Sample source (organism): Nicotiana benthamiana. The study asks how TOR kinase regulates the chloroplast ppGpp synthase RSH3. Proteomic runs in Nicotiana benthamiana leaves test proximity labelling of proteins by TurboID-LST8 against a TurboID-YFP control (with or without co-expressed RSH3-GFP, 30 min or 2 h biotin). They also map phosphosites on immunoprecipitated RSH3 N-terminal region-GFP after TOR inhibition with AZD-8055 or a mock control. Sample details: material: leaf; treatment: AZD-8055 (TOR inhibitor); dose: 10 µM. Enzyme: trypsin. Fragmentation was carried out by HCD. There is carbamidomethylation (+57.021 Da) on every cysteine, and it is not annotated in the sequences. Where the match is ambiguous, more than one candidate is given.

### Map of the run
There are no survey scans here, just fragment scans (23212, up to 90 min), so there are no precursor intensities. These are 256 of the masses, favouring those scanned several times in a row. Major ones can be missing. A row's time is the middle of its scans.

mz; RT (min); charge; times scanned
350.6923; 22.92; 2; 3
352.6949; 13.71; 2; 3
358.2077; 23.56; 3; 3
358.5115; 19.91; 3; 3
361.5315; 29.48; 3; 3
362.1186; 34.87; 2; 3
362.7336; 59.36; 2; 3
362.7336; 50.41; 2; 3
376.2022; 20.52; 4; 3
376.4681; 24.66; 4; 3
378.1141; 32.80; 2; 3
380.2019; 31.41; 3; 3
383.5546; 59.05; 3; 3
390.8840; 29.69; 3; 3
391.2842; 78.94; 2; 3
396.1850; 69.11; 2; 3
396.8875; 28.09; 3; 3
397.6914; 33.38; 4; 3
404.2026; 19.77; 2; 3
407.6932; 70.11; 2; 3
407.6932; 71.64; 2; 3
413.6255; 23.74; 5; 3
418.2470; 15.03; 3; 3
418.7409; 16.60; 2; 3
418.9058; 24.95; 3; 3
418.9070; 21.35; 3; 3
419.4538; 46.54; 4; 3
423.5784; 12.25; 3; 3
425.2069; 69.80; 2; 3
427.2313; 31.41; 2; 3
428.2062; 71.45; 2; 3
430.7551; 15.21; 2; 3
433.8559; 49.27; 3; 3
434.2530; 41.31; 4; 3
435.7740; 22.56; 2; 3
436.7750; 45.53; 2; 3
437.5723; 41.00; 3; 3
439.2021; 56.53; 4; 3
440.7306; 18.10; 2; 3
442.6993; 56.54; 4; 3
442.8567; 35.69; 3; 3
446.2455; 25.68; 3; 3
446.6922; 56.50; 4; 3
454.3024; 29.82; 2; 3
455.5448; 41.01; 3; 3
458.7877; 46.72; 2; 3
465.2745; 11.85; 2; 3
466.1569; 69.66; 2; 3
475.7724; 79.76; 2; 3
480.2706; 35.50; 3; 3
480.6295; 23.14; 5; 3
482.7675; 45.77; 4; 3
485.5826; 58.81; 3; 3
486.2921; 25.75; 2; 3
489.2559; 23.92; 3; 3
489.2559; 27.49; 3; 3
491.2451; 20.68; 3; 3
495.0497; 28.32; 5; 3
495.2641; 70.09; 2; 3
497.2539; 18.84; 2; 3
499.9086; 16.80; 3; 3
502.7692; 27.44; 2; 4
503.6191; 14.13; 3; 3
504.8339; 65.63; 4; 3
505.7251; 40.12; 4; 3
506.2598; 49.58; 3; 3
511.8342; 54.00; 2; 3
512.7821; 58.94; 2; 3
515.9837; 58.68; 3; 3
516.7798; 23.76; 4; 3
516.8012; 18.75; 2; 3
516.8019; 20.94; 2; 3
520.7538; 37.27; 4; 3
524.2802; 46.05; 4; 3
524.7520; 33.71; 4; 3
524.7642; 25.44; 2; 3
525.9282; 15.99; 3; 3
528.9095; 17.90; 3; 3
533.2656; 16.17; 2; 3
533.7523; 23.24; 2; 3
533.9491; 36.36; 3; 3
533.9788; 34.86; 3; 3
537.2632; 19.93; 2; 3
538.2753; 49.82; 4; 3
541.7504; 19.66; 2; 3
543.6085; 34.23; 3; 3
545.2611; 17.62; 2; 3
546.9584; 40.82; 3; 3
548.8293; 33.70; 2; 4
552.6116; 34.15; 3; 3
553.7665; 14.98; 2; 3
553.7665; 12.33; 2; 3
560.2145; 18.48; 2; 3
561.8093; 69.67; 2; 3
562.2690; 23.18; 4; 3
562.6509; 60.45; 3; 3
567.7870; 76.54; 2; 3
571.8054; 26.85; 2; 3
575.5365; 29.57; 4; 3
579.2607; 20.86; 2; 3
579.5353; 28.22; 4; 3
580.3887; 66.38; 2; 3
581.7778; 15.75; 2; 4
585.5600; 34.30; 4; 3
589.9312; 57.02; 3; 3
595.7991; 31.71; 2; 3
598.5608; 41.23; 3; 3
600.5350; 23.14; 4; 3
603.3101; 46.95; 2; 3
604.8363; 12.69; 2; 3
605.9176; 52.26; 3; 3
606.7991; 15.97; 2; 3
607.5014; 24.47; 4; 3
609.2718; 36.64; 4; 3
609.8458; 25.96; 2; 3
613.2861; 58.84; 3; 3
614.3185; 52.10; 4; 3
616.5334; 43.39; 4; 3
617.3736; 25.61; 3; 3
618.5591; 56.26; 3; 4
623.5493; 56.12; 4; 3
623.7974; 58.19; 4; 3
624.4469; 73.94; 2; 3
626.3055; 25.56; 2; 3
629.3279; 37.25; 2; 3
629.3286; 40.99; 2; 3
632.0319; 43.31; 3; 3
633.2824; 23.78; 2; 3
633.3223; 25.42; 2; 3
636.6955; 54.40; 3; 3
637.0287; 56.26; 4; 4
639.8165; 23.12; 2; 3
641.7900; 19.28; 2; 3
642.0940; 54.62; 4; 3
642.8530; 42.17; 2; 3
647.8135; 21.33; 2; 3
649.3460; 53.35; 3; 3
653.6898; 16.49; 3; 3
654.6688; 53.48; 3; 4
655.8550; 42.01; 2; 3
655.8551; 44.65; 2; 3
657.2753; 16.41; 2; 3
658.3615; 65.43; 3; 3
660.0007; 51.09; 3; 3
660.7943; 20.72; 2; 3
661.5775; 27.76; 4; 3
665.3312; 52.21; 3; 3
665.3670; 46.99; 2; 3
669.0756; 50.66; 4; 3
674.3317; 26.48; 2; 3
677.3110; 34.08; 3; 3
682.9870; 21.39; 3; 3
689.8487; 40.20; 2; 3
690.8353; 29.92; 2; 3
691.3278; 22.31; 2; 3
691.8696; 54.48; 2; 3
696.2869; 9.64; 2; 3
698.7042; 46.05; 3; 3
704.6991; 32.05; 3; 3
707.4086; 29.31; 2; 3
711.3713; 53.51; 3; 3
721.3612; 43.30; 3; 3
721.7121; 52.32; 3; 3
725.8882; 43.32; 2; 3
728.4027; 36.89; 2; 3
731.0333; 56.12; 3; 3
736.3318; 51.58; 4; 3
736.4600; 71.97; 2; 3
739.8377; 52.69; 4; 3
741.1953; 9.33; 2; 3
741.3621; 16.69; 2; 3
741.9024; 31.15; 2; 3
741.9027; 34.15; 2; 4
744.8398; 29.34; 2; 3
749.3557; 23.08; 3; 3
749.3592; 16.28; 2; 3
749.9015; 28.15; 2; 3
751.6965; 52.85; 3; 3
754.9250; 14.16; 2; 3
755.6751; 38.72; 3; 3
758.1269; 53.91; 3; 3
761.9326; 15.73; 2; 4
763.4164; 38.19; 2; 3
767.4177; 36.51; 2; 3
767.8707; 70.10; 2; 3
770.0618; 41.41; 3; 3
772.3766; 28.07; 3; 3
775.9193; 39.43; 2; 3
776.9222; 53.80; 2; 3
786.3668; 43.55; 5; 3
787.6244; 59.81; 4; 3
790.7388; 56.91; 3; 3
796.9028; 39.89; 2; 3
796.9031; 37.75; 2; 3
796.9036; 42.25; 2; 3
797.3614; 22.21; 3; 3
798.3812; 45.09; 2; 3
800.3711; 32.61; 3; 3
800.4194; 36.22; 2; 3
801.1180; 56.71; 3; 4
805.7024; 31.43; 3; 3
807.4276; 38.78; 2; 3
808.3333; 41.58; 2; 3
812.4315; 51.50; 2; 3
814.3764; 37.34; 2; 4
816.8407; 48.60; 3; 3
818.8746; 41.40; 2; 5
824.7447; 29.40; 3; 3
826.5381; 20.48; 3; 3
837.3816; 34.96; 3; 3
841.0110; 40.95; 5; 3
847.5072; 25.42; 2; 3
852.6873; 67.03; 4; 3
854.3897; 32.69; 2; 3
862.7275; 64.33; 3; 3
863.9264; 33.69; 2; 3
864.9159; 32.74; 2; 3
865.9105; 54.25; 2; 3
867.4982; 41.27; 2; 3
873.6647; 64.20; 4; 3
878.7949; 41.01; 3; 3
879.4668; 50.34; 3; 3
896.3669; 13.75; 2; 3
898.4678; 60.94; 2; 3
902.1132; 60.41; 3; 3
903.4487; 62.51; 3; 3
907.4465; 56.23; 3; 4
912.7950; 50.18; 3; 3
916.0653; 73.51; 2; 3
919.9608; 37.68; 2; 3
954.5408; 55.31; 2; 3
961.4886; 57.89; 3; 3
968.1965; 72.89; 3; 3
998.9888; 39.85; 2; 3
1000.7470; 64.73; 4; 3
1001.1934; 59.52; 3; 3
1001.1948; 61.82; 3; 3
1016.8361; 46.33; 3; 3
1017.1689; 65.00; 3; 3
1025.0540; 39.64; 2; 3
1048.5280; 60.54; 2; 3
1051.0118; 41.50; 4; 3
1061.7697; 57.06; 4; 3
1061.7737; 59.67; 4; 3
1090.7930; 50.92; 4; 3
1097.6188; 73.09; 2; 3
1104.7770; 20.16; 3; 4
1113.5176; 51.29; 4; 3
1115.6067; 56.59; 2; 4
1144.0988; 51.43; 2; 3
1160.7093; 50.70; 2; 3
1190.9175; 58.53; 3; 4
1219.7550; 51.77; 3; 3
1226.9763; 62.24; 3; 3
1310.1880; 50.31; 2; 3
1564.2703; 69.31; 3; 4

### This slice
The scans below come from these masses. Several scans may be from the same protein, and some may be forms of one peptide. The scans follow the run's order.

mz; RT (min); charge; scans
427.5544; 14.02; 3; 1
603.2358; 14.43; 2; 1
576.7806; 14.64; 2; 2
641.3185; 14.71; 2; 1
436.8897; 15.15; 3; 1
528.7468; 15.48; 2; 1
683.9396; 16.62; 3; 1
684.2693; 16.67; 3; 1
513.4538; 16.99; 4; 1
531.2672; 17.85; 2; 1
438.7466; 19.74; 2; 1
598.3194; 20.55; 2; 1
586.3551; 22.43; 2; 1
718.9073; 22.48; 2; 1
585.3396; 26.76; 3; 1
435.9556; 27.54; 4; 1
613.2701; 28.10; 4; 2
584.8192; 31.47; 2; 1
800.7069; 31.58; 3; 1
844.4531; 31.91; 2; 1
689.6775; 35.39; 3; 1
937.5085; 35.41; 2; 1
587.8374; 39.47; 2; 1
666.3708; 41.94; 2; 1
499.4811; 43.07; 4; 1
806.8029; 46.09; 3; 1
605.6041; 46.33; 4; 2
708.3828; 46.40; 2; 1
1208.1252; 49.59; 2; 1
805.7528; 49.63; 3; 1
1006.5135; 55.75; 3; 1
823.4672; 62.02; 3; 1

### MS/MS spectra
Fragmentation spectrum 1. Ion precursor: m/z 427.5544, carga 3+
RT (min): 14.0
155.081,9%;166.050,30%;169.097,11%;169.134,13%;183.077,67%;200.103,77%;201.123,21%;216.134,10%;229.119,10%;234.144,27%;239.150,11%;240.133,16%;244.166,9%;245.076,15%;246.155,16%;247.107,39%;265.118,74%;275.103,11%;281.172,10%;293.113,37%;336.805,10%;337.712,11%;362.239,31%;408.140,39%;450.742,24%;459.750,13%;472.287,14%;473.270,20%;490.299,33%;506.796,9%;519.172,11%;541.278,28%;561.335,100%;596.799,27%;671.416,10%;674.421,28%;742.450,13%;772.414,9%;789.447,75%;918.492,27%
Peptide matches: {"AQYEDIAQKSK": "99%"}
From: Keratin, type II cytoskeletal 1 (KRT1, P04264, Homo sapiens) (or a close relative), a common contaminant
What each peak is:
m/z 183.077: b2-17
m/z 200.103: b2
m/z 201.123: internal DI-28
m/z 216.134: y2-18
m/z 229.119: internal DI
m/z 234.144: y2
m/z 245.076: internal ED
m/z 265.118: internal YE-28
m/z 275.103: internal YE-18
m/z 281.172: y5^2
m/z 293.113: internal YE
m/z 337.712: y6^2
m/z 362.239: y3
m/z 408.140: internal YED
m/z 450.742: y8-18^2
m/z 459.750: y8^2
m/z 472.287: y4-18
m/z 473.270: y4-17
m/z 490.299: y4
m/z 541.278: y9^2
m/z 561.335: y5
m/z 596.799: y10-17^2
m/z 674.421: y6
m/z 772.414: y7-17
m/z 789.447: y7
m/z 918.492: y8

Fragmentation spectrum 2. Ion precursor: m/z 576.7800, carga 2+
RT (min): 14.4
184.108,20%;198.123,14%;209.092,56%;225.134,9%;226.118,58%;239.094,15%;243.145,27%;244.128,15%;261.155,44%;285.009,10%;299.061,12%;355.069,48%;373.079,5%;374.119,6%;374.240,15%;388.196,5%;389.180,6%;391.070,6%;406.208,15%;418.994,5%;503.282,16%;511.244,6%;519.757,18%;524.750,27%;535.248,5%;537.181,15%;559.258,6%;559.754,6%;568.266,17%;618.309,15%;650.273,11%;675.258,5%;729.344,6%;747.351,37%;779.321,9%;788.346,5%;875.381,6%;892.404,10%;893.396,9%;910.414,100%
Peptide matches: {"NKYEDEINK": "99%"}
From: Keratin, type II cytoskeletal 1 (KRT1, P04264, Homo sapiens) (or a close relative), a common contaminant
What each peak is:
m/z 225.134: b2-18
m/z 226.118: b2-17
m/z 243.145: b2
m/z 244.128: y2-17
m/z 261.155: y2
m/z 374.119: internal EDE
m/z 374.240: y3
m/z 388.196: b3-18
m/z 389.180: b3-17
m/z 406.208: b3
m/z 503.282: y4
m/z 511.244: y8-17^2
m/z 519.757: y8^2
m/z 535.248: b4
m/z 537.181: internal YEDE
m/z 568.266: prec-17^2
m/z 618.309: y5
m/z 650.273: b5
m/z 729.344: y6-18
m/z 747.351: y6
m/z 779.321: b6
m/z 875.381: b7-17
m/z 892.404: b7
m/z 893.396: y7-17
m/z 910.414: y7

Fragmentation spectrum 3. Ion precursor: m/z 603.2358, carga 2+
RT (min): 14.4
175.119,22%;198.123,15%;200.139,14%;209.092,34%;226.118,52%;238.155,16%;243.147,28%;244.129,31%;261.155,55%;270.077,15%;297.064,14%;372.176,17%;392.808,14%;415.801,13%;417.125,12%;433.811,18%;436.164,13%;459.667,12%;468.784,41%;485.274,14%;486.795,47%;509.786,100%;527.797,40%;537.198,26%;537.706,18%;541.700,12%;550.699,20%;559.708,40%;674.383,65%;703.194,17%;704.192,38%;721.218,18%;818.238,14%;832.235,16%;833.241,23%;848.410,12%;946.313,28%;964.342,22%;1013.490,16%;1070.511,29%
Against scan 2, this peptide measures about 52.91 Da heavier. Recurring here: that scan's b2 and y2. Moved by the same mass: that scan's b5 to 703.194, b6 to 832.235.
Peptide matches: {"NKYEDEINK plus an iron(III) ion in place of three protons (+52.911 Da), site not determined": "90%"}
From: Keratin, type II cytoskeletal 1 (KRT1, P04264, Homo sapiens) (or a close relative), a common contaminant
What each peak is:
m/z 226.118: b2-17
m/z 243.147: b2
m/z 244.129: y2-17
m/z 261.155: y2
m/z 485.274: y4-18
m/z 537.706: y8-17^2
m/z 703.194: b5
m/z 832.235: b6
m/z 946.313: y7-17

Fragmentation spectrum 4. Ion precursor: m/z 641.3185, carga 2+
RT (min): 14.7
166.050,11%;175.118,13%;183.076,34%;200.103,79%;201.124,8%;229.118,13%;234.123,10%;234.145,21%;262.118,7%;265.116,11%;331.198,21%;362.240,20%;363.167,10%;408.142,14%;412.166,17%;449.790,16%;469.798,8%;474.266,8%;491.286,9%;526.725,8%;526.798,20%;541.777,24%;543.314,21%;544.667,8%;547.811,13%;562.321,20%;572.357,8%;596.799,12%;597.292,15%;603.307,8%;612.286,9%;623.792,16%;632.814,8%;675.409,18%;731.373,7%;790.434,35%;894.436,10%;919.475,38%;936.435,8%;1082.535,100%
Against scan 1, this peptide measures about 0.98 Da heavier. The peaks in common include scan 1's b2, y2 and y3. Shifted by that mass: that scan's y4 to 491.286, y5 to 562.321, y6 to 675.409, y7 to 790.434, y8 to 919.475.
Peptide matches: {"AQYEDIAQ[Deamidated]KSK": "98%"}
From: Keratin, type II cytoskeletal 1 (KRT1, P04264, Homo sapiens) (or a close relative), a common contaminant
What each peak is:
m/z 183.076: b2-17
m/z 200.103: b2
m/z 201.124: internal DI-28
m/z 229.118: internal DI
m/z 234.145: y2
m/z 362.240: y3
m/z 363.167: b3
m/z 408.142: internal YED
m/z 491.286: y4
m/z 541.777: y9^2
m/z 562.321: y5
m/z 596.799: y10-18^2
m/z 597.292: y10-17^2
m/z 632.814: prec-17^2
m/z 675.409: y6
m/z 790.434: y7
m/z 919.475: y8
m/z 1082.535: y9

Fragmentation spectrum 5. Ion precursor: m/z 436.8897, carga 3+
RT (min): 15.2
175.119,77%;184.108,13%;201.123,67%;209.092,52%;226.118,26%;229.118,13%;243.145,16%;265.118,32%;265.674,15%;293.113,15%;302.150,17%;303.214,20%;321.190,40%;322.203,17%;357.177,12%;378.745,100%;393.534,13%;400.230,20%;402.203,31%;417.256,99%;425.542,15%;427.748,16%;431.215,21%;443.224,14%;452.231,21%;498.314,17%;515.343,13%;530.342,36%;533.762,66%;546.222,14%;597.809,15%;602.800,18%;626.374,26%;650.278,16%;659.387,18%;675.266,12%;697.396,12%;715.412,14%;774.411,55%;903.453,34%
Relative to scan 2, this peptide measures about 156.10 Da heavier. Shared peaks include scan 2's b2 and b5. Moved by the same mass: scan 2's y2 to 417.256 (y3 here), y3 to 530.342 (y4 here), y4 to 659.387 (y5 here), y5 to 774.411 (y6 here), y6 to 903.453 (y7 here).
Peptide matches: {"NKYEDEINKR": "99%"}
From: Keratin, type II cytoskeletal 1 (KRT1, P04264, Homo sapiens) (or a close relative), a common contaminant
What each peak is:
m/z 175.119: y1
m/z 226.118: b2-17
m/z 243.145: b2
m/z 265.118: internal YE-28
m/z 265.674: y4^2
m/z 293.113: internal YE
m/z 303.214: y2
m/z 321.190: y5-18^2
m/z 357.177: internal EIN
m/z 400.230: y3-17
m/z 417.256: y3
m/z 431.215: prec-17^3
m/z 443.224: y7-18^2
m/z 452.231: y7^2
m/z 530.342: y4
m/z 533.762: y8^2
m/z 597.809: y9^2
m/z 650.278: b5
m/z 659.387: y5
m/z 774.411: y6
m/z 903.453: y7

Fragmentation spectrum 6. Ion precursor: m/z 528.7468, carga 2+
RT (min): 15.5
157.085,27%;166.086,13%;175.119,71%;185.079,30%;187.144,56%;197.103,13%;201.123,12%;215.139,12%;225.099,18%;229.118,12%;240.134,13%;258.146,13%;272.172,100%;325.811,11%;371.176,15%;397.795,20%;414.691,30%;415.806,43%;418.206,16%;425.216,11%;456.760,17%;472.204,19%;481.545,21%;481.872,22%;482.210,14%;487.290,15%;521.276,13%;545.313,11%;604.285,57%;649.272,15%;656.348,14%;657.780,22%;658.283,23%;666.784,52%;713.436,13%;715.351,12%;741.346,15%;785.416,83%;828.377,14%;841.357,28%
Peptide matches: {"LDSHWQDR": "99%"}
From: Serrate RNA effector molecule isoform X1 (LOC104214238, A0A1U7VB37, Nicotiana sylvestris)
What each peak is:
m/z 175.119: y1
m/z 201.123: a2
m/z 229.118: b2
m/z 371.176: y5^2
m/z 414.691: y6^2
m/z 418.206: y3
m/z 472.204: y7^2
m/z 604.285: y4
m/z 741.346: y5
m/z 828.377: y6

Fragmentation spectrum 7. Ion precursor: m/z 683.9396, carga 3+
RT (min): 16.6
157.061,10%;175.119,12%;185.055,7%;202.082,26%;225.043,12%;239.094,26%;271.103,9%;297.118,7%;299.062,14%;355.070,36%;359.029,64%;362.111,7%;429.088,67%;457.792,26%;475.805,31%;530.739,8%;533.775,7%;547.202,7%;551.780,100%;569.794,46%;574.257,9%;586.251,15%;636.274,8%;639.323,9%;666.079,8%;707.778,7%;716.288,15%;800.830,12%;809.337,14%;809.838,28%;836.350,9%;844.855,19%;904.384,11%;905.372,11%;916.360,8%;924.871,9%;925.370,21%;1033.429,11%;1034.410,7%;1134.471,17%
Peptide matches: {"SNCASVCHTEGFNGGHCR": "99%"}
From: Defensin J1-2 (LOC104232499, A0A1U7XC47, Nicotiana sylvestris)
What each peak is:
m/z 175.119: y1
m/z 185.055: b2-17
m/z 202.082: b2
m/z 362.111: b3
m/z 586.251: y5
m/z 636.274: y11^2
m/z 707.778: y12-17^2
m/z 716.288: y12^2
m/z 800.830: y14-17^2
m/z 809.337: y14^2
m/z 836.350: y15-17^2
m/z 844.855: y15^2
m/z 904.384: y8
m/z 916.360: y16-17^2
m/z 924.871: y16^2
m/z 1033.429: y9
m/z 1134.471: y10

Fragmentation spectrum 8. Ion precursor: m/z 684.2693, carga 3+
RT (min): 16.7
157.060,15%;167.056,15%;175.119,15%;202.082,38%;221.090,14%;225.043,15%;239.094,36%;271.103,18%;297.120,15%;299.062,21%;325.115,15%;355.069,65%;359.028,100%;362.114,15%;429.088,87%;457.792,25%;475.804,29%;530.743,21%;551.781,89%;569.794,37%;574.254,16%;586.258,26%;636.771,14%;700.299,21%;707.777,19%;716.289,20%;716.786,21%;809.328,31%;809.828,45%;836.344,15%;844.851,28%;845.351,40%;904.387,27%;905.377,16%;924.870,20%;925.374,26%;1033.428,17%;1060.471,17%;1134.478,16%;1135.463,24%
Peptide matches: no reliable match

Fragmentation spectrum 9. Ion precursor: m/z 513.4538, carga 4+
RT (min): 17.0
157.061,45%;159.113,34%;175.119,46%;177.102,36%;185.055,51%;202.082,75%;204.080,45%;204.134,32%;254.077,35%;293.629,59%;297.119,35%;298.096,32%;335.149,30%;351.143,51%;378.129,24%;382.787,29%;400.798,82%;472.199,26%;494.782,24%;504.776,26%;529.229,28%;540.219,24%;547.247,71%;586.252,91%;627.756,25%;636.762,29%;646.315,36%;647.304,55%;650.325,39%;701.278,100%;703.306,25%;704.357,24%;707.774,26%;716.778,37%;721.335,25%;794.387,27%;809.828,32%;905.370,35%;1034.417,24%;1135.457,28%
Against scan 7, the neutral mass is about 0.99 Da heavier. Shared peaks include scan 7's b2, y1 and y5. Moved by the same mass, divided by the ion's charge: scan 7's y8 to 905.370, y9 to 1034.417, y10 to 1135.457, y11^2 to 636.762, y12^2 to 716.778.
Peptide matches: {"SNCASVCHTEGFN[Deamidated]GGHCR": "99%"}
From: Defensin J1-2 (LOC104232499, A0A1U7XC47, Nicotiana sylvestris)
What each peak is:
m/z 175.119: y1
m/z 185.055: b2-17
m/z 202.082: b2
m/z 293.629: y5^2
m/z 298.096: internal CH
m/z 335.149: y2
m/z 351.143: y6^2
m/z 529.229: y4
m/z 540.219: y14^3
m/z 586.252: y5
m/z 627.756: y11-18^2
m/z 636.762: y11^2
m/z 701.278: y6
m/z 707.774: y12-18^2
m/z 716.778: y12^2
m/z 809.828: y14^2
m/z 905.370: y8
m/z 1034.417: y9
m/z 1135.457: y10

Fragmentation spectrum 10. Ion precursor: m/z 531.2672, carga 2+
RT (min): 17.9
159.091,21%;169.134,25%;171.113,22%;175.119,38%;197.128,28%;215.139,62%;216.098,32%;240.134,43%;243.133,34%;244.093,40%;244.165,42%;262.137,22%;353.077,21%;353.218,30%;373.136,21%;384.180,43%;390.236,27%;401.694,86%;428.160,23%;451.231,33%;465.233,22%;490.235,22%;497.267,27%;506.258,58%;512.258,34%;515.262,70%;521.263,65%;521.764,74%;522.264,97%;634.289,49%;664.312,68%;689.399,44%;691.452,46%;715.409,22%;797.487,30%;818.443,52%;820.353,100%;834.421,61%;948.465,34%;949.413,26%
Peptide matches: {"NEEWLKDK": "95%"}
From: Serrate RNA effector molecule isoform X1 (LOC104214238, A0A1U7VB37, Nicotiana sylvestris)
What each peak is:
m/z 159.091: W immonium
m/z 216.098: a2
m/z 244.093: b2
m/z 262.137: y2
m/z 373.136: b3
m/z 390.236: y3
m/z 522.264: prec-18^2
m/z 689.399: y5
m/z 818.443: y6

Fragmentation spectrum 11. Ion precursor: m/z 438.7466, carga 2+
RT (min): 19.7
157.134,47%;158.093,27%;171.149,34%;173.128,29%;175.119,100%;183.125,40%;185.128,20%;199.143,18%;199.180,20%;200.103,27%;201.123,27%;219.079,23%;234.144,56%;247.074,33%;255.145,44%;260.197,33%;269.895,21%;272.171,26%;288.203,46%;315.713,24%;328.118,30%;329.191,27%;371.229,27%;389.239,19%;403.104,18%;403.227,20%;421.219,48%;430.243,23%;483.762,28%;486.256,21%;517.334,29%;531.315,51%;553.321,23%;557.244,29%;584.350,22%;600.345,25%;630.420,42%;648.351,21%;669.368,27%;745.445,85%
Peptide matches: {"MDLKELK": "85%", "none of these": "15%"}
From: Translation initiation factor IF-3 (LOC104227157, A0A1U7WTR5, Nicotiana sylvestris)
What each peak is:
m/z 219.079: a2
m/z 247.074: b2
m/z 260.197: y2
m/z 315.713: y5^2
m/z 371.229: y3-18
m/z 389.239: y3
m/z 486.256: internal DLKE
m/z 517.334: y4
m/z 630.420: y5
m/z 745.445: y6

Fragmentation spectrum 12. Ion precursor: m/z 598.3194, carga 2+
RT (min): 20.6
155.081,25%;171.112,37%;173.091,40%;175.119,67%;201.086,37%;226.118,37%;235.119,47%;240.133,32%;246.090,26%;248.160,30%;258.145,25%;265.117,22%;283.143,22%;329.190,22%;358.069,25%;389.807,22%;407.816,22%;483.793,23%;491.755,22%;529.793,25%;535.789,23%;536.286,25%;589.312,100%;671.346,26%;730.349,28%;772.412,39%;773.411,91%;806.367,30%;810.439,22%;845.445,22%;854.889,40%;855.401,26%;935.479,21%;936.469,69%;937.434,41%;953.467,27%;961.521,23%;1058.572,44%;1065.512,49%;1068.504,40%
Peptide matches: {"HPDLAVDVTTK": "90%"}
From: Serrate RNA effector molecule isoform X1 (LOC104214238, A0A1U7VB37, Nicotiana sylvestris)
What each peak is:
m/z 235.119: b2
m/z 248.160: y2
m/z 529.793: y10^2
m/z 589.312: prec-18^2
m/z 730.349: b7-18
m/z 961.521: y9
m/z 1058.572: y10

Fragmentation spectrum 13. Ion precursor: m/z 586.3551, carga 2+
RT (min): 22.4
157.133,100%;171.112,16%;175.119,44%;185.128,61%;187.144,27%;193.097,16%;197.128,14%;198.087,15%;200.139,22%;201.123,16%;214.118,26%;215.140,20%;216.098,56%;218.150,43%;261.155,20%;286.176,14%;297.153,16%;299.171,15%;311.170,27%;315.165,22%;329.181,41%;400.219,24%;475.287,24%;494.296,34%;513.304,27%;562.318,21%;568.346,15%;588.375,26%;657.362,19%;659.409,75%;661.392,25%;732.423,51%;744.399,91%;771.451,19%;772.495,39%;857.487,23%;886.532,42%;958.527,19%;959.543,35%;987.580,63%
Peptide matches: {"ALTNLALKEAK": "99%"}
From: Large ribosomal subunit protein bL12c (LOC104212261, A0A1U7UUQ7, Nicotiana sylvestris)
What each peak is:
m/z 157.133: a2
m/z 185.128: b2
m/z 187.144: internal LT-28
m/z 197.128: internal LT-18
m/z 198.087: internal TN-18
m/z 200.139: y2-18
m/z 201.123: y2-17
m/z 215.140: internal LT
m/z 216.098: internal TN
m/z 218.150: y2
m/z 286.176: b3
m/z 299.171: internal NLA
m/z 329.181: y3-18
m/z 400.219: b4
m/z 475.287: y4
m/z 494.296: y9^2
m/z 513.304: b5
m/z 588.375: y5
m/z 659.409: y6
m/z 772.495: y7
m/z 886.532: y8
m/z 987.580: y9

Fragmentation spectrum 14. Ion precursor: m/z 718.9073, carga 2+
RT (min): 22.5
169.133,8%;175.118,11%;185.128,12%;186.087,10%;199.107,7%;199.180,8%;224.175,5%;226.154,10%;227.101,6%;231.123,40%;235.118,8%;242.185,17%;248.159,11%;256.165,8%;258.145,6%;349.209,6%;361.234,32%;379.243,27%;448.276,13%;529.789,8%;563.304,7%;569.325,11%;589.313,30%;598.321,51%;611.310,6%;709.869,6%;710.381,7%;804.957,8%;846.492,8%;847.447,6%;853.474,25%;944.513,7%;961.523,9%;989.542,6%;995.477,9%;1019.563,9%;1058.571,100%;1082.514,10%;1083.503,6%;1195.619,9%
Against scan 12, the neutral mass is about 241.18 Da heavier. Recurring here: that scan's y2, y9, y10 and y10^2.
Peptide matches: {"LKHPDLAVDVTTK": "99%"}
From: Serrate RNA effector molecule isoform X1 (LOC104214238, A0A1U7VB37, Nicotiana sylvestris)
What each peak is:
m/z 185.128: internal LA
m/z 224.175: b2-18
m/z 235.118: internal HP
m/z 242.185: b2
m/z 248.159: y2
m/z 349.209: y3
m/z 361.234: b3-18
m/z 379.243: b3
m/z 448.276: y4
m/z 529.789: y10^2
m/z 563.304: y5
m/z 589.313: y11-18^2
m/z 598.321: y11^2
m/z 846.492: y8
m/z 961.523: y9
m/z 989.542: b9
m/z 1058.571: y10
m/z 1195.619: y11

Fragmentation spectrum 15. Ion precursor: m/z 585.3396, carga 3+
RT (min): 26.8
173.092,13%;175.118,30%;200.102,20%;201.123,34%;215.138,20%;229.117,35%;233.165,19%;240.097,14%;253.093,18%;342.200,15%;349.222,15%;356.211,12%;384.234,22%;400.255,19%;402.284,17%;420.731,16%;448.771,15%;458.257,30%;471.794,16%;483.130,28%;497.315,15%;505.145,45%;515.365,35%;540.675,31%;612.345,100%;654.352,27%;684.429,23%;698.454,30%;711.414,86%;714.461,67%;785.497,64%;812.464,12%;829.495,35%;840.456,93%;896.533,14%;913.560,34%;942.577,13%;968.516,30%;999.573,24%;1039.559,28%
Peptide matches: {"RVQIDVEQAQALVRK selected as M+1": "99%"}
From: Serrate RNA effector molecule isoform X1 (LOC104214238, A0A1U7VB37, Nicotiana sylvestris)
What each peak is:
m/z 200.102: internal QA
m/z 201.123: internal ID-28
m/z 229.117: internal ID
m/z 349.222: y6-17^2
m/z 356.211: b6^2
m/z 384.234: b3
m/z 402.284: y3
m/z 420.731: b7^2
m/z 448.771: y8-17^2
m/z 497.315: b4
m/z 515.365: y4
m/z 612.345: b5
m/z 711.414: b6
m/z 714.461: y6
m/z 785.497: y7
m/z 812.464: a7
m/z 840.456: b7
m/z 896.533: y8-17
m/z 913.560: y8
m/z 968.516: b8
m/z 1039.559: b9

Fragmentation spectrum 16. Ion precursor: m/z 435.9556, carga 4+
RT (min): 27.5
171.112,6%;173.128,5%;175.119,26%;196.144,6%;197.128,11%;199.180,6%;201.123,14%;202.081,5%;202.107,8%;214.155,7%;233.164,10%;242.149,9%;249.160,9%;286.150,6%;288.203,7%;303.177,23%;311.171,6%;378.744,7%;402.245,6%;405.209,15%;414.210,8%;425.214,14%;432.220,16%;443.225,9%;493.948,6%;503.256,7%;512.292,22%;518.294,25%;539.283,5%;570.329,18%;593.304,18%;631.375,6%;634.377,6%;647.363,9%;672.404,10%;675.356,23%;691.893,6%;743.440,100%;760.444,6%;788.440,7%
Peptide matches: {"QISNLQQSISDAEQR plus an aluminium ion in place of three protons (+23.958 Da), site not determined": "40%", "none of these": "60%"}
From: Keratin, type II cytoskeletal 1 (KRT1, P04264, Homo sapiens) (or a close relative), a common contaminant, if the peptide is right
What each peak is:
m/z 175.119: y1
m/z 214.155: a2
m/z 242.149: b2
m/z 286.150: y2-17
m/z 303.177: y2
m/z 311.171: b3-18
m/z 414.210: y3-18
m/z 425.214: b4-18
m/z 432.220: y3
m/z 443.225: b4
m/z 503.256: y4
m/z 539.283: b5-17

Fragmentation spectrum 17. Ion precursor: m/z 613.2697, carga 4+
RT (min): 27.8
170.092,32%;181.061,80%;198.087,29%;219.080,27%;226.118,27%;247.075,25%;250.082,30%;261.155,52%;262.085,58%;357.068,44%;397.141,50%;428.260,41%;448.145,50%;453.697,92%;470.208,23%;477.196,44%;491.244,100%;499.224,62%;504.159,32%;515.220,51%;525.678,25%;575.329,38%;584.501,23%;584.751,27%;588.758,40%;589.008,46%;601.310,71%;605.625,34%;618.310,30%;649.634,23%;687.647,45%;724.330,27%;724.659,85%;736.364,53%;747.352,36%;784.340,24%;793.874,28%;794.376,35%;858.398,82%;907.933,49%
Compared with scan 2, this peptide measures about 1297.50 Da heavier. The peaks in common include that scan's y2, y5 and y6.
Peptide matches: {"NM[Oxidation]QDMVEDYRNKYEDEINK": "90%", "NMQDM[Oxidation]VEDYRNKYEDEINK": "10%"}
Same sequence; the site is what is uncertain.
From: Keratin, type II cytoskeletal 1 (KRT1, P04264, Homo sapiens) (or a close relative), a common contaminant
What each peak is for the leading candidate:
m/z 198.087: b2-64
m/z 261.155: y2
m/z 262.085: b2
m/z 491.244: y11^3
m/z 605.625: y14^3
m/z 618.310: y5
m/z 687.647: y16^3
m/z 736.364: y11^2
m/z 747.352: y6
m/z 793.874: y12^2
m/z 794.376: y12^2 iso1
m/z 858.398: y13^2
m/z 907.933: y14^2

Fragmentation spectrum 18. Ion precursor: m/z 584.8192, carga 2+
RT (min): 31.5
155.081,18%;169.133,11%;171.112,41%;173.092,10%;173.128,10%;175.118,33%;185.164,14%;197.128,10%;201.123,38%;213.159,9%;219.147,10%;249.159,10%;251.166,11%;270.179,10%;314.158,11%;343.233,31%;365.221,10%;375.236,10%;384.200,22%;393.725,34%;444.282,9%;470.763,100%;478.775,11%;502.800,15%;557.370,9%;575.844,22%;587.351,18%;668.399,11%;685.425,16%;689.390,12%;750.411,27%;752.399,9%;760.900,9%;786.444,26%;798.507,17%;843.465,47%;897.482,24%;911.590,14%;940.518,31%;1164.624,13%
Peptide matches: {"DLPGPSNLSLR": "99%"}
From: Uncharacterized protein LOC104244735 (LOC104244735, A0A1U7Y5W0, Nicotiana sylvestris)
What each peak is:
m/z 155.081: internal PG
m/z 175.118: y1
m/z 201.123: a2
m/z 375.236: y3
m/z 393.725: y7^2
m/z 470.763: y9^2
m/z 689.390: y6
m/z 786.444: y7
m/z 843.465: y8
m/z 940.518: y9
Probably mixed in: VAVFYGGVNIK, 2+, precursor 583.83. Ions: b2 171.112, b3 270.179, y6 587.351, y7 750.411, y8 897.482

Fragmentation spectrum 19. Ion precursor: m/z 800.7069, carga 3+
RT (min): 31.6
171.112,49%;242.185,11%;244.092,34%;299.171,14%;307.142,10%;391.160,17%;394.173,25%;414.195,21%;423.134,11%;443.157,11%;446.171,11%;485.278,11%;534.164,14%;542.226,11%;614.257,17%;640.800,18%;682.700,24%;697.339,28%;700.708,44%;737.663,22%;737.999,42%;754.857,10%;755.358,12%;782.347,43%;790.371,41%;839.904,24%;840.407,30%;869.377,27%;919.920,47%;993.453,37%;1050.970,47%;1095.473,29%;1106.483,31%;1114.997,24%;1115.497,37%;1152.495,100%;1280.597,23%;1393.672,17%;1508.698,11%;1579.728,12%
Peptide matches: unidentified

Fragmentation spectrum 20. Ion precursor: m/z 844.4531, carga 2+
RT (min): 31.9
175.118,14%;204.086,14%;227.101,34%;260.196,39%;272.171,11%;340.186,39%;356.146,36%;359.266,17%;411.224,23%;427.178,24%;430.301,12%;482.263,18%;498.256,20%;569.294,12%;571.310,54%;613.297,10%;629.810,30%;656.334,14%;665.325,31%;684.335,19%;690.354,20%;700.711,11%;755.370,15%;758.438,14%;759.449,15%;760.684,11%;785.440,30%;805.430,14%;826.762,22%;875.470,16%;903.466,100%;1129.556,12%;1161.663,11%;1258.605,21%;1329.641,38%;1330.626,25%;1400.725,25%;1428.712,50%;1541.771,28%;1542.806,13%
Peptide matches: {"GIFRTDNVPEEAVIK": "99%"}
From: Ribulose bisphosphate carboxylase/oxygenase activase 2, chloroplastic (RCA, Q40565, Nicotiana tabacum)
What each peak is:
m/z 227.101: internal PE
m/z 260.196: y2
m/z 356.146: internal PEE
m/z 359.266: y3
m/z 430.301: y4
m/z 629.810: b11^2
m/z 665.325: b12^2
m/z 690.354: b6
m/z 785.440: y7
m/z 875.470: a8
m/z 903.466: b8
m/z 1129.556: b10
m/z 1258.605: b11
m/z 1329.641: b12
m/z 1428.712: b13

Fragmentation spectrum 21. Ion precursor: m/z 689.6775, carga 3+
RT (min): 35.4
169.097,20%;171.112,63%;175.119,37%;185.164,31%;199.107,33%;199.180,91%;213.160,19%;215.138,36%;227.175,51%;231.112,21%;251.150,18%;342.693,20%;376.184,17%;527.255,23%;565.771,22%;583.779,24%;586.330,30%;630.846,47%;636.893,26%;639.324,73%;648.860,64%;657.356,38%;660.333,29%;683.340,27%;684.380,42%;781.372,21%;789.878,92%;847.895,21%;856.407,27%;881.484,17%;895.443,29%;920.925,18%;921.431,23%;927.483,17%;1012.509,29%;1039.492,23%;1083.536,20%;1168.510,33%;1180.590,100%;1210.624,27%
Peptide matches: {"LLFDPAQNEEHIGNLNDK": "90%"}
From: Sucrose synthase (LOC104246100, A0A1U7YLM4, Nicotiana sylvestris)
What each peak is:
m/z 199.180: a2
m/z 227.175: b2
m/z 376.184: y3
m/z 586.330: b5
m/z 657.356: b6
m/z 660.333: y6
m/z 781.372: b14-17^2
m/z 789.878: b14^2
m/z 920.925: y16^2
m/z 921.431: y16^2 iso1

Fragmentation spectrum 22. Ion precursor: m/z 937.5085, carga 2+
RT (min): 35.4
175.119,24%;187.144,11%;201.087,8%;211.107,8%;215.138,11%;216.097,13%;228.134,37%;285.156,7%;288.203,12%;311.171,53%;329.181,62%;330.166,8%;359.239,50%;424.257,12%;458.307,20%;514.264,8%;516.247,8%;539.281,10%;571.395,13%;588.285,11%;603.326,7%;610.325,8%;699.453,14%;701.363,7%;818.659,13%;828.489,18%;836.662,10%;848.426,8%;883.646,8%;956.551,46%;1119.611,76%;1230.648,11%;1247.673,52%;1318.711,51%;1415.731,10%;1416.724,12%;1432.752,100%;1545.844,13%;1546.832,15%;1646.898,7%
Peptide matches: {"INTINAQYQEQLVALR": "75%", "none of these": "25%"}
What each peak is:
m/z 175.119: y1
m/z 187.144: internal TI-28
m/z 211.107: b2-17
m/z 215.138: internal TI
m/z 216.097: internal NT
m/z 228.134: b2
m/z 288.203: y2
m/z 311.171: b3-18
m/z 329.181: b3
m/z 359.239: y3
m/z 424.257: b4-18
m/z 458.307: y4
m/z 539.281: b5-17
m/z 571.395: y5
m/z 610.325: b6-17
m/z 699.453: y6
m/z 828.489: y7
m/z 956.551: y8
m/z 1119.611: y9
m/z 1230.648: y10-17
m/z 1247.673: y10
m/z 1318.711: y11
m/z 1415.731: y12-17
m/z 1416.724: b12
m/z 1432.752: y12
m/z 1545.844: y13
m/z 1646.898: y14

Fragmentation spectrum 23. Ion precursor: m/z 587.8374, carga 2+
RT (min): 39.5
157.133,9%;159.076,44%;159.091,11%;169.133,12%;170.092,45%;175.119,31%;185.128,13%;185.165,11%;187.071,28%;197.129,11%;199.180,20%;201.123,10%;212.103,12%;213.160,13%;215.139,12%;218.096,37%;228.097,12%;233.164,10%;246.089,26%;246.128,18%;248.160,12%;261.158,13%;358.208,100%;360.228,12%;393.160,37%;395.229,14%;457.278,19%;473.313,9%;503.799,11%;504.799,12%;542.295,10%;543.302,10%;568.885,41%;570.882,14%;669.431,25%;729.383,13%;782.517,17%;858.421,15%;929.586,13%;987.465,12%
Peptide matches: {"NMFIVLVPNK": "99%"}
From: Translation initiation factor IF-3 (LOC104227157, A0A1U7WTR5, Nicotiana sylvestris)
What each peak is:
m/z 218.096: a2
m/z 246.089: b2
m/z 261.158: y2
m/z 358.208: y3
m/z 360.228: internal FIV
m/z 393.160: b3
m/z 457.278: y4
m/z 473.313: internal FIVL
m/z 669.431: y6
m/z 782.517: y7
m/z 929.586: y8

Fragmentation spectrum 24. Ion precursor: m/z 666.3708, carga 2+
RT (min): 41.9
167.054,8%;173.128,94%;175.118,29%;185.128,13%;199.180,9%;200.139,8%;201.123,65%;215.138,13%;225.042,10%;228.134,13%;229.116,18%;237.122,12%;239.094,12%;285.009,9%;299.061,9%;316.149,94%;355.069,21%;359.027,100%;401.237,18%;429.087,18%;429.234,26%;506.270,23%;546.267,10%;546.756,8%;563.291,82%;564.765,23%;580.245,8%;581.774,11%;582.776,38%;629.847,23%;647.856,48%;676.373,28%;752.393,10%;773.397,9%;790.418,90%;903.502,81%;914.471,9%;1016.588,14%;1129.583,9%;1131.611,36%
Peptide matches: {"SLDIINIGPSFR": "99%"}
From: Uncharacterized protein LOC104236290 (LOC104236290, A0A1U7XNH1, Nicotiana sylvestris)
What each peak is:
m/z 173.128: a2
m/z 175.118: y1
m/z 200.139: internal IN-28
m/z 201.123: b2
m/z 228.134: internal IN
m/z 229.116: internal LD
m/z 316.149: b3
m/z 401.237: a4
m/z 429.234: b4
m/z 506.270: y4
m/z 546.267: y5-17
m/z 563.291: y5
m/z 676.373: y6
m/z 773.397: y7-17
m/z 790.418: y7
m/z 903.502: y8
m/z 1016.588: y9
m/z 1131.611: y10

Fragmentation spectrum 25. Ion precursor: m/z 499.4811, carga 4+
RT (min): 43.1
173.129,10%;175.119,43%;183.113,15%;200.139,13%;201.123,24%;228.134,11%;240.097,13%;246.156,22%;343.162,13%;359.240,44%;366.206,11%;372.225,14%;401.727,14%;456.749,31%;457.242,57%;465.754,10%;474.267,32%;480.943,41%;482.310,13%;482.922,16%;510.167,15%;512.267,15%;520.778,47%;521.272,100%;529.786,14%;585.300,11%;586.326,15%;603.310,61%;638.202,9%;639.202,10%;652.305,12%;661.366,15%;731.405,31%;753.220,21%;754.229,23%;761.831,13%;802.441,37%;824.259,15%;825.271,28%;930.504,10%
Peptide matches: {"LNDLEDALQQAKEDLAR + an iron(III) ion in place of three protons (+52.911 Da) (site open)": "90%"}
From: Keratin, type II cytoskeletal 1 (KRT1, P04264, Homo sapiens) (or a close relative), a common contaminant
What each peak is:
m/z 175.119: y1
m/z 200.139: a2
m/z 228.134: b2
m/z 246.156: y2
m/z 343.162: b3
m/z 359.240: y3
m/z 366.206: y6^2
m/z 401.727: y7^2
m/z 456.749: y8-18^2
m/z 457.242: y4-17
m/z 465.754: y8^2
m/z 474.267: y4
m/z 520.778: y9-18^2
m/z 521.272: y9-17^2
m/z 529.786: y9^2
m/z 585.300: y5-18
m/z 586.326: y10^2
m/z 603.310: y5
m/z 638.202: b5
m/z 731.405: y6
m/z 753.220: b6
m/z 802.441: y7
m/z 824.259: b7
m/z 930.504: y8

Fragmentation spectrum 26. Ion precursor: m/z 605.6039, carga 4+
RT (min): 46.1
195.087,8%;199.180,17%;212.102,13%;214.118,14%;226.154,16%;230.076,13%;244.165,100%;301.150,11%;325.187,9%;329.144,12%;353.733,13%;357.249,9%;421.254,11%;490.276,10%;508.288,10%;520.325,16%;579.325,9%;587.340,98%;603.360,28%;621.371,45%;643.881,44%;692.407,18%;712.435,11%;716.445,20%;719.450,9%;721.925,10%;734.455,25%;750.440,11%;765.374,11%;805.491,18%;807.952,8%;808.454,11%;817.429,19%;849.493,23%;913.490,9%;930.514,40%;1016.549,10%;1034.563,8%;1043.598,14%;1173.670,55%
Peptide matches: {"LLGHVTIAN[Deamidated]GGVLPNIHQNLLPK": "95%"}
From: Histone H2A (LOC104246844, A0A1U7YAA0, Nicotiana sylvestris)
What each peak is:
m/z 195.087: internal GH
m/z 199.180: a2
m/z 212.102: internal PN
m/z 214.118: internal GGV
m/z 226.154: y2-18
m/z 230.076: internal N[Deamidated]GG
m/z 244.165: y2
m/z 325.187: internal LPN
m/z 329.144: internal N[Deamidated]GGV
m/z 357.249: y3
m/z 421.254: b4
m/z 520.325: b5
m/z 587.340: y10^2
m/z 603.360: b6-18
m/z 621.371: b6
m/z 643.881: y11^2
m/z 712.435: y6
m/z 716.445: b7-18
m/z 721.925: y13^2
m/z 734.455: b7
m/z 750.440: y14^2
m/z 805.491: b8
m/z 807.952: y15^2
m/z 808.454: y15^2 iso1
m/z 849.493: y7
m/z 1016.549: b11-18
m/z 1034.563: b11
m/z 1173.670: y10

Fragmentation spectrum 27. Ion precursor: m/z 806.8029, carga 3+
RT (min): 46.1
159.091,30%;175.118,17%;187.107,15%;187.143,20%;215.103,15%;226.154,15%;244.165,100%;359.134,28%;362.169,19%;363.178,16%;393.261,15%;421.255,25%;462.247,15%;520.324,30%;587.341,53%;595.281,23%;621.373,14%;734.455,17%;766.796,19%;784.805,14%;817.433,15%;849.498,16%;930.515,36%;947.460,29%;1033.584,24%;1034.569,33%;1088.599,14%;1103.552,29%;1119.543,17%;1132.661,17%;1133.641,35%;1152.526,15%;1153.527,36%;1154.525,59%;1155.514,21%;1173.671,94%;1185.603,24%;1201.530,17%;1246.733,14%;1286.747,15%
Relative to scan 26, the neutral mass is about 1.00 Da lighter. The peaks in common include scan 26's b4, b5, b6, b7, y2, y7, y10 and y10^2. Shifted by that mass: that scan's b11 to 1033.584.
Peptide matches: {"LLGHVTIANGGVLPNIHQNLLPK": "90%"}
From: Histone H2A (LOC104246844, A0A1U7YAA0, Nicotiana sylvestris)
What each peak is:
m/z 226.154: y2-18
m/z 244.165: y2
m/z 393.261: a4
m/z 421.255: b4
m/z 462.247: internal PNIH
m/z 520.324: b5
m/z 587.341: y10^2
m/z 621.373: b6
m/z 734.455: b7
m/z 849.498: y7
m/z 1033.584: b11
m/z 1132.661: b12
m/z 1173.671: y10
m/z 1286.747: y11

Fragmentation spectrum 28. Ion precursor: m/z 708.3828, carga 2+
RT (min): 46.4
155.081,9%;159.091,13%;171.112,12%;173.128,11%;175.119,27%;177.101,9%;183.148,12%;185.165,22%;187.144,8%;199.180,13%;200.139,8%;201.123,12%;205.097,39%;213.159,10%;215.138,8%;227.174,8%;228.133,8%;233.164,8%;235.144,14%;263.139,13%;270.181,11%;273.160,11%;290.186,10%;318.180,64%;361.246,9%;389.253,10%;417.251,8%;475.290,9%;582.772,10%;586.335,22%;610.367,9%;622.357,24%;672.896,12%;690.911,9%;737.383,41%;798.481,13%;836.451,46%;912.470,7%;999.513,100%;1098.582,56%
Peptide matches: {"FGIVYVDFNTLK": "99%"}
From: Beta-glucosidase 44-like (LOC104210683, A0A1U7UP72, Nicotiana sylvestris)
What each peak is:
m/z 171.112: internal GI
m/z 177.101: a2
m/z 185.165: internal IV-28
m/z 187.144: internal TL-28
m/z 205.097: b2
m/z 213.159: internal IV
m/z 215.138: internal TL
m/z 235.144: internal VY-28
m/z 263.139: internal VY
m/z 270.181: internal GIV
m/z 290.186: a3
m/z 318.180: b3
m/z 361.246: y3
m/z 389.253: a4
m/z 417.251: b4
m/z 475.290: y4
m/z 622.357: y5
m/z 737.383: y6
m/z 836.451: y7
m/z 999.513: y8
m/z 1098.582: y9

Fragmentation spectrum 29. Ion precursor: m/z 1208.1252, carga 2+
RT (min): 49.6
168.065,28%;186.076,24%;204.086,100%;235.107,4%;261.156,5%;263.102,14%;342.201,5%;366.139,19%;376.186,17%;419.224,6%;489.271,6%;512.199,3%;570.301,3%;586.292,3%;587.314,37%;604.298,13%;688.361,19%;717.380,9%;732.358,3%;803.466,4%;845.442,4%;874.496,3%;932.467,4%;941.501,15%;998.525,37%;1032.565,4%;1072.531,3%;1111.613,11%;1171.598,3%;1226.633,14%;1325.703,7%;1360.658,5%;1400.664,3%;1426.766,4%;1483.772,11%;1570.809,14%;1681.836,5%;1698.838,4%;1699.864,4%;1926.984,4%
Peptide matches: {"DFLLDLQSGTVDIGPGVTPASANK": "99%"}
From: Serrate RNA effector molecule isoform X1 (LOC104214238, A0A1U7VB37, Nicotiana sylvestris)
What each peak is:
m/z 235.107: a2
m/z 261.156: y2
m/z 263.102: b2
m/z 342.201: internal LLD
m/z 376.186: b3
m/z 419.224: y4
m/z 489.271: b4
m/z 586.292: b5-18
m/z 587.314: y6
m/z 604.298: b5
m/z 688.361: y7
m/z 717.380: b6
m/z 845.442: b7
m/z 932.467: b8
m/z 941.501: y10
m/z 998.525: y11
m/z 1072.531: b10-18
m/z 1111.613: y12
m/z 1171.598: b11-18
m/z 1226.633: y13
m/z 1325.703: y14
m/z 1483.772: y16
m/z 1570.809: y17
m/z 1681.836: y18-17
m/z 1926.984: y20

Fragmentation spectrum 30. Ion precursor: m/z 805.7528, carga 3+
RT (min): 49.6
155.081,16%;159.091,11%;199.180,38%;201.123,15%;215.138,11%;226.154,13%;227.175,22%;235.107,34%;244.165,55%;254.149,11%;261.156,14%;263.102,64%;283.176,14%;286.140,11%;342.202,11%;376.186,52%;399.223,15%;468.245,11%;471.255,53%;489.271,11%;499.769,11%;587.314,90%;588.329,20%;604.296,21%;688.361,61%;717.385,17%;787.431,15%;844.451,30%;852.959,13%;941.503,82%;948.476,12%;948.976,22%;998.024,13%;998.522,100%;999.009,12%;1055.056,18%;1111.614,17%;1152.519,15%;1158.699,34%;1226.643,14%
Same neutral mass as scan 29, at another charge and at about the same time. Recurring here: that scan's b6, y2, y6, y7, y10, y11, y12 and y13.
Peptide matches: {"DFLLDLQSGTVDIGPGVTPASANK": "99%"}
From: Serrate RNA effector molecule isoform X1 (LOC104214238, A0A1U7VB37, Nicotiana sylvestris)
What each peak is:
m/z 155.081: internal GP
m/z 199.180: internal LL-28
m/z 201.123: internal TV
m/z 227.175: internal LL
m/z 235.107: a2
m/z 254.149: internal PGV
m/z 261.156: y2
m/z 263.102: b2
m/z 286.140: internal DIG
m/z 342.202: internal LLD
m/z 376.186: b3
m/z 471.255: y10^2
m/z 489.271: b4
m/z 499.769: y11^2
m/z 587.314: y6
m/z 604.296: b5
m/z 688.361: y7
m/z 717.385: b6
m/z 787.431: y8
m/z 844.451: y9
m/z 941.503: y10
m/z 998.522: y11
m/z 1111.614: y12
m/z 1226.643: y13

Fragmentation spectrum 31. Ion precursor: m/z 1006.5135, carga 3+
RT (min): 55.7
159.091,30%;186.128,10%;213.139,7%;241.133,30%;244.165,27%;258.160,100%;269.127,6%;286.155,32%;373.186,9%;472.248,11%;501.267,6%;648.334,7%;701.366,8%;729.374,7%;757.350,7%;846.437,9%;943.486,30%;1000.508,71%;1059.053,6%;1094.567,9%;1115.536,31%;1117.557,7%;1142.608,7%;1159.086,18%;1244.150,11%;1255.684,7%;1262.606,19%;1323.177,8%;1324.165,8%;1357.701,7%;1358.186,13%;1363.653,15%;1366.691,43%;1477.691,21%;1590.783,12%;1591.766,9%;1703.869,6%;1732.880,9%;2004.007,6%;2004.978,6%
Peptide matches: unknown

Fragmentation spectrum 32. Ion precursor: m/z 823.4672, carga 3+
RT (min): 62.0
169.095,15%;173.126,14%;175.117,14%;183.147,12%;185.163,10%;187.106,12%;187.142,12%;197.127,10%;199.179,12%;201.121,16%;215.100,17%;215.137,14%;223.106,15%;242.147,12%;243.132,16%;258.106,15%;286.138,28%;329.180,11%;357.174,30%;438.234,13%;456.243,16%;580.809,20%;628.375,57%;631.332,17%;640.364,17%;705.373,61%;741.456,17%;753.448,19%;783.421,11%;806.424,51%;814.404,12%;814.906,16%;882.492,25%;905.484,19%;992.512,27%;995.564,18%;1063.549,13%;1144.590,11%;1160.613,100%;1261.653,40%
Peptide matches: {"VDAAVALIELLVTPASVTPASTTTK": "99%"}
From: Uncharacterized protein LOC107783052 (LOC107783052, A0AC58S038, Nicotiana tabacum)
What each peak is:
m/z 169.095: internal PA
m/z 173.126: internal VT-28
m/z 187.106: a2
m/z 201.121: internal VT
m/z 215.100: b2
m/z 215.137: internal IE-28
m/z 242.147: internal AAV
m/z 243.132: internal IE
m/z 258.106: internal DAA
m/z 286.138: b3
m/z 329.180: a4
m/z 357.174: b4
m/z 438.234: b5-18
m/z 456.243: b5
m/z 580.809: y12^2
m/z 631.332: y13^2
m/z 640.364: b7
m/z 705.373: y7
m/z 753.448: b8
m/z 806.424: y8
m/z 882.492: b9
m/z 905.484: y9
m/z 992.512: y10
m/z 995.564: b10
m/z 1063.549: y11
m/z 1160.613: y12
m/z 1261.653: y13

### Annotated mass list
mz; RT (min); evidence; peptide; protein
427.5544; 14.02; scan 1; AQYEDIAQKSK; KRT1 of Homo sapiens (or a close relative), a contaminant
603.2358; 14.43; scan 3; NKYEDEINK, carrying an iron(III) ion in place of three protons (+52.911 Da) at an undetermined site; KRT1 of Homo sapiens (or a close relative), a contaminant
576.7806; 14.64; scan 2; NKYEDEINK; KRT1 of Homo sapiens (or a close relative), a contaminant
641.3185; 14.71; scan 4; AQYEDIAQ[Deamidated]KSK; KRT1 of Homo sapiens (or a close relative), a contaminant
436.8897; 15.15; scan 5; NKYEDEINKR; KRT1 of Homo sapiens (or a close relative), a contaminant
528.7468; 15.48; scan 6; LDSHWQDR; Serrate RNA effector molecule isoform X1 (A0A1U7VB37)
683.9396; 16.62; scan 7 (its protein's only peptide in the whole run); SNCASVCHTEGFNGGHCR; Defensin J1-2 (A0A1U7XC47) (rests on one peptide)
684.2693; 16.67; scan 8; unknown; -
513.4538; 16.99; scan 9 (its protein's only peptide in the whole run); SNCASVCHTEGFN[Deamidated]GGHCR; Defensin J1-2 (A0A1U7XC47) (rests on one peptide)
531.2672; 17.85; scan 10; NEEWLKDK; Serrate RNA effector molecule isoform X1 (A0A1U7VB37)
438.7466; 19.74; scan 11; MDLKELK; Translation initiation factor IF-3 (A0A1U7WTR5)
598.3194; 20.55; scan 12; HPDLAVDVTTK; Serrate RNA effector molecule isoform X1 (A0A1U7VB37)
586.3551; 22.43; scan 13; ALTNLALKEAK; Large ribosomal subunit protein bL12c (A0A1U7UUQ7)
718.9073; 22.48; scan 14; LKHPDLAVDVTTK; Serrate RNA effector molecule isoform X1 (A0A1U7VB37)
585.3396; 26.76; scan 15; RVQIDVEQAQALVRK selected as M+1; Serrate RNA effector molecule isoform X1 (A0A1U7VB37)
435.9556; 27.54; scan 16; QISNLQQSISDAEQR plus an aluminium ion in place of three protons (+23.958 Da), site not determined (only a guess); KRT1 of Homo sapiens (or a close relative), a contaminant, if the peptide is right
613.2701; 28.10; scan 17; NM[Oxidation]QDMVEDYRNKYEDEINK (site uncertain); KRT1 of Homo sapiens (or a close relative), a contaminant
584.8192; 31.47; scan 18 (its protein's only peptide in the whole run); DLPGPSNLSLR; Uncharacterized protein LOC104244735 (A0A1U7Y5W0) (rests on one peptide)
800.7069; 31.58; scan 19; unknown; -
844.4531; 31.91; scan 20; GIFRTDNVPEEAVIK; RCA
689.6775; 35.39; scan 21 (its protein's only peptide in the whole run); LLFDPAQNEEHIGNLNDK; Sucrose synthase (A0A1U7YLM4) (rests on one peptide)
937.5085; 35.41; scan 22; INTINAQYQEQLVALR (uncertain); -
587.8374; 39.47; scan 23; NMFIVLVPNK; Translation initiation factor IF-3 (A0A1U7WTR5)
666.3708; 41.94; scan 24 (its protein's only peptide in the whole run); SLDIINIGPSFR; Uncharacterized protein LOC104236290 (A0A1U7XNH1) (rests on one peptide)
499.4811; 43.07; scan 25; LNDLEDALQQAKEDLAR, carrying an iron(III) ion in place of three protons (+52.911 Da) at an undetermined site; KRT1 of Homo sapiens (or a close relative), a contaminant
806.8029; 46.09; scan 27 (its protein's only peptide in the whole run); LLGHVTIANGGVLPNIHQNLLPK; Histone H2A (A0A1U7YAA0) (rests on one peptide)
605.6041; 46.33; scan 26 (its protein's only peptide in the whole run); LLGHVTIAN[Deamidated]GGVLPNIHQNLLPK; Histone H2A (A0A1U7YAA0) (rests on one peptide)
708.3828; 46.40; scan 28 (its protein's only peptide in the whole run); FGIVYVDFNTLK; Beta-glucosidase 44-like (A0A1U7UP72) (rests on one peptide)
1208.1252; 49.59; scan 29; DFLLDLQSGTVDIGPGVTPASANK; Serrate RNA effector molecule isoform X1 (A0A1U7VB37)
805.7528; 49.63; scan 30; DFLLDLQSGTVDIGPGVTPASANK; Serrate RNA effector molecule isoform X1 (A0A1U7VB37)
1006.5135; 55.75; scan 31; unknown; -
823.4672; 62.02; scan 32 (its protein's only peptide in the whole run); VDAAVALIELLVTPASVTPASTTTK; Uncharacterized protein LOC107783052 (A0AC58S038) (rests on one peptide)

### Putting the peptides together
- Scans 1, 2, 3, 4, 5, 17 and 25: 5 peptides of Keratin, type II cytoskeletal 1 (KRT1, P04264, Homo sapiens), a common contaminant. These scans cover residues 258-277, 356-366 and 444-460 of its 644 residues. Scan 16 may belong here too.
- Scans 6, 10, 12, 14, 15, 29 and 30: 6 peptides of Serrate RNA effector molecule isoform X1 (LOC104214238, A0A1U7VB37, Nicotiana sylvestris). These scans cover residues 251-258, 281-304, 352-366, 467-474 and 537-549 of its 749 residues.
- Scans 11 and 23: 2 peptides of Translation initiation factor IF-3 (LOC104227157, A0A1U7WTR5, Nicotiana sylvestris). These scans cover residues 158-164 and 234-243 of its 267 residues.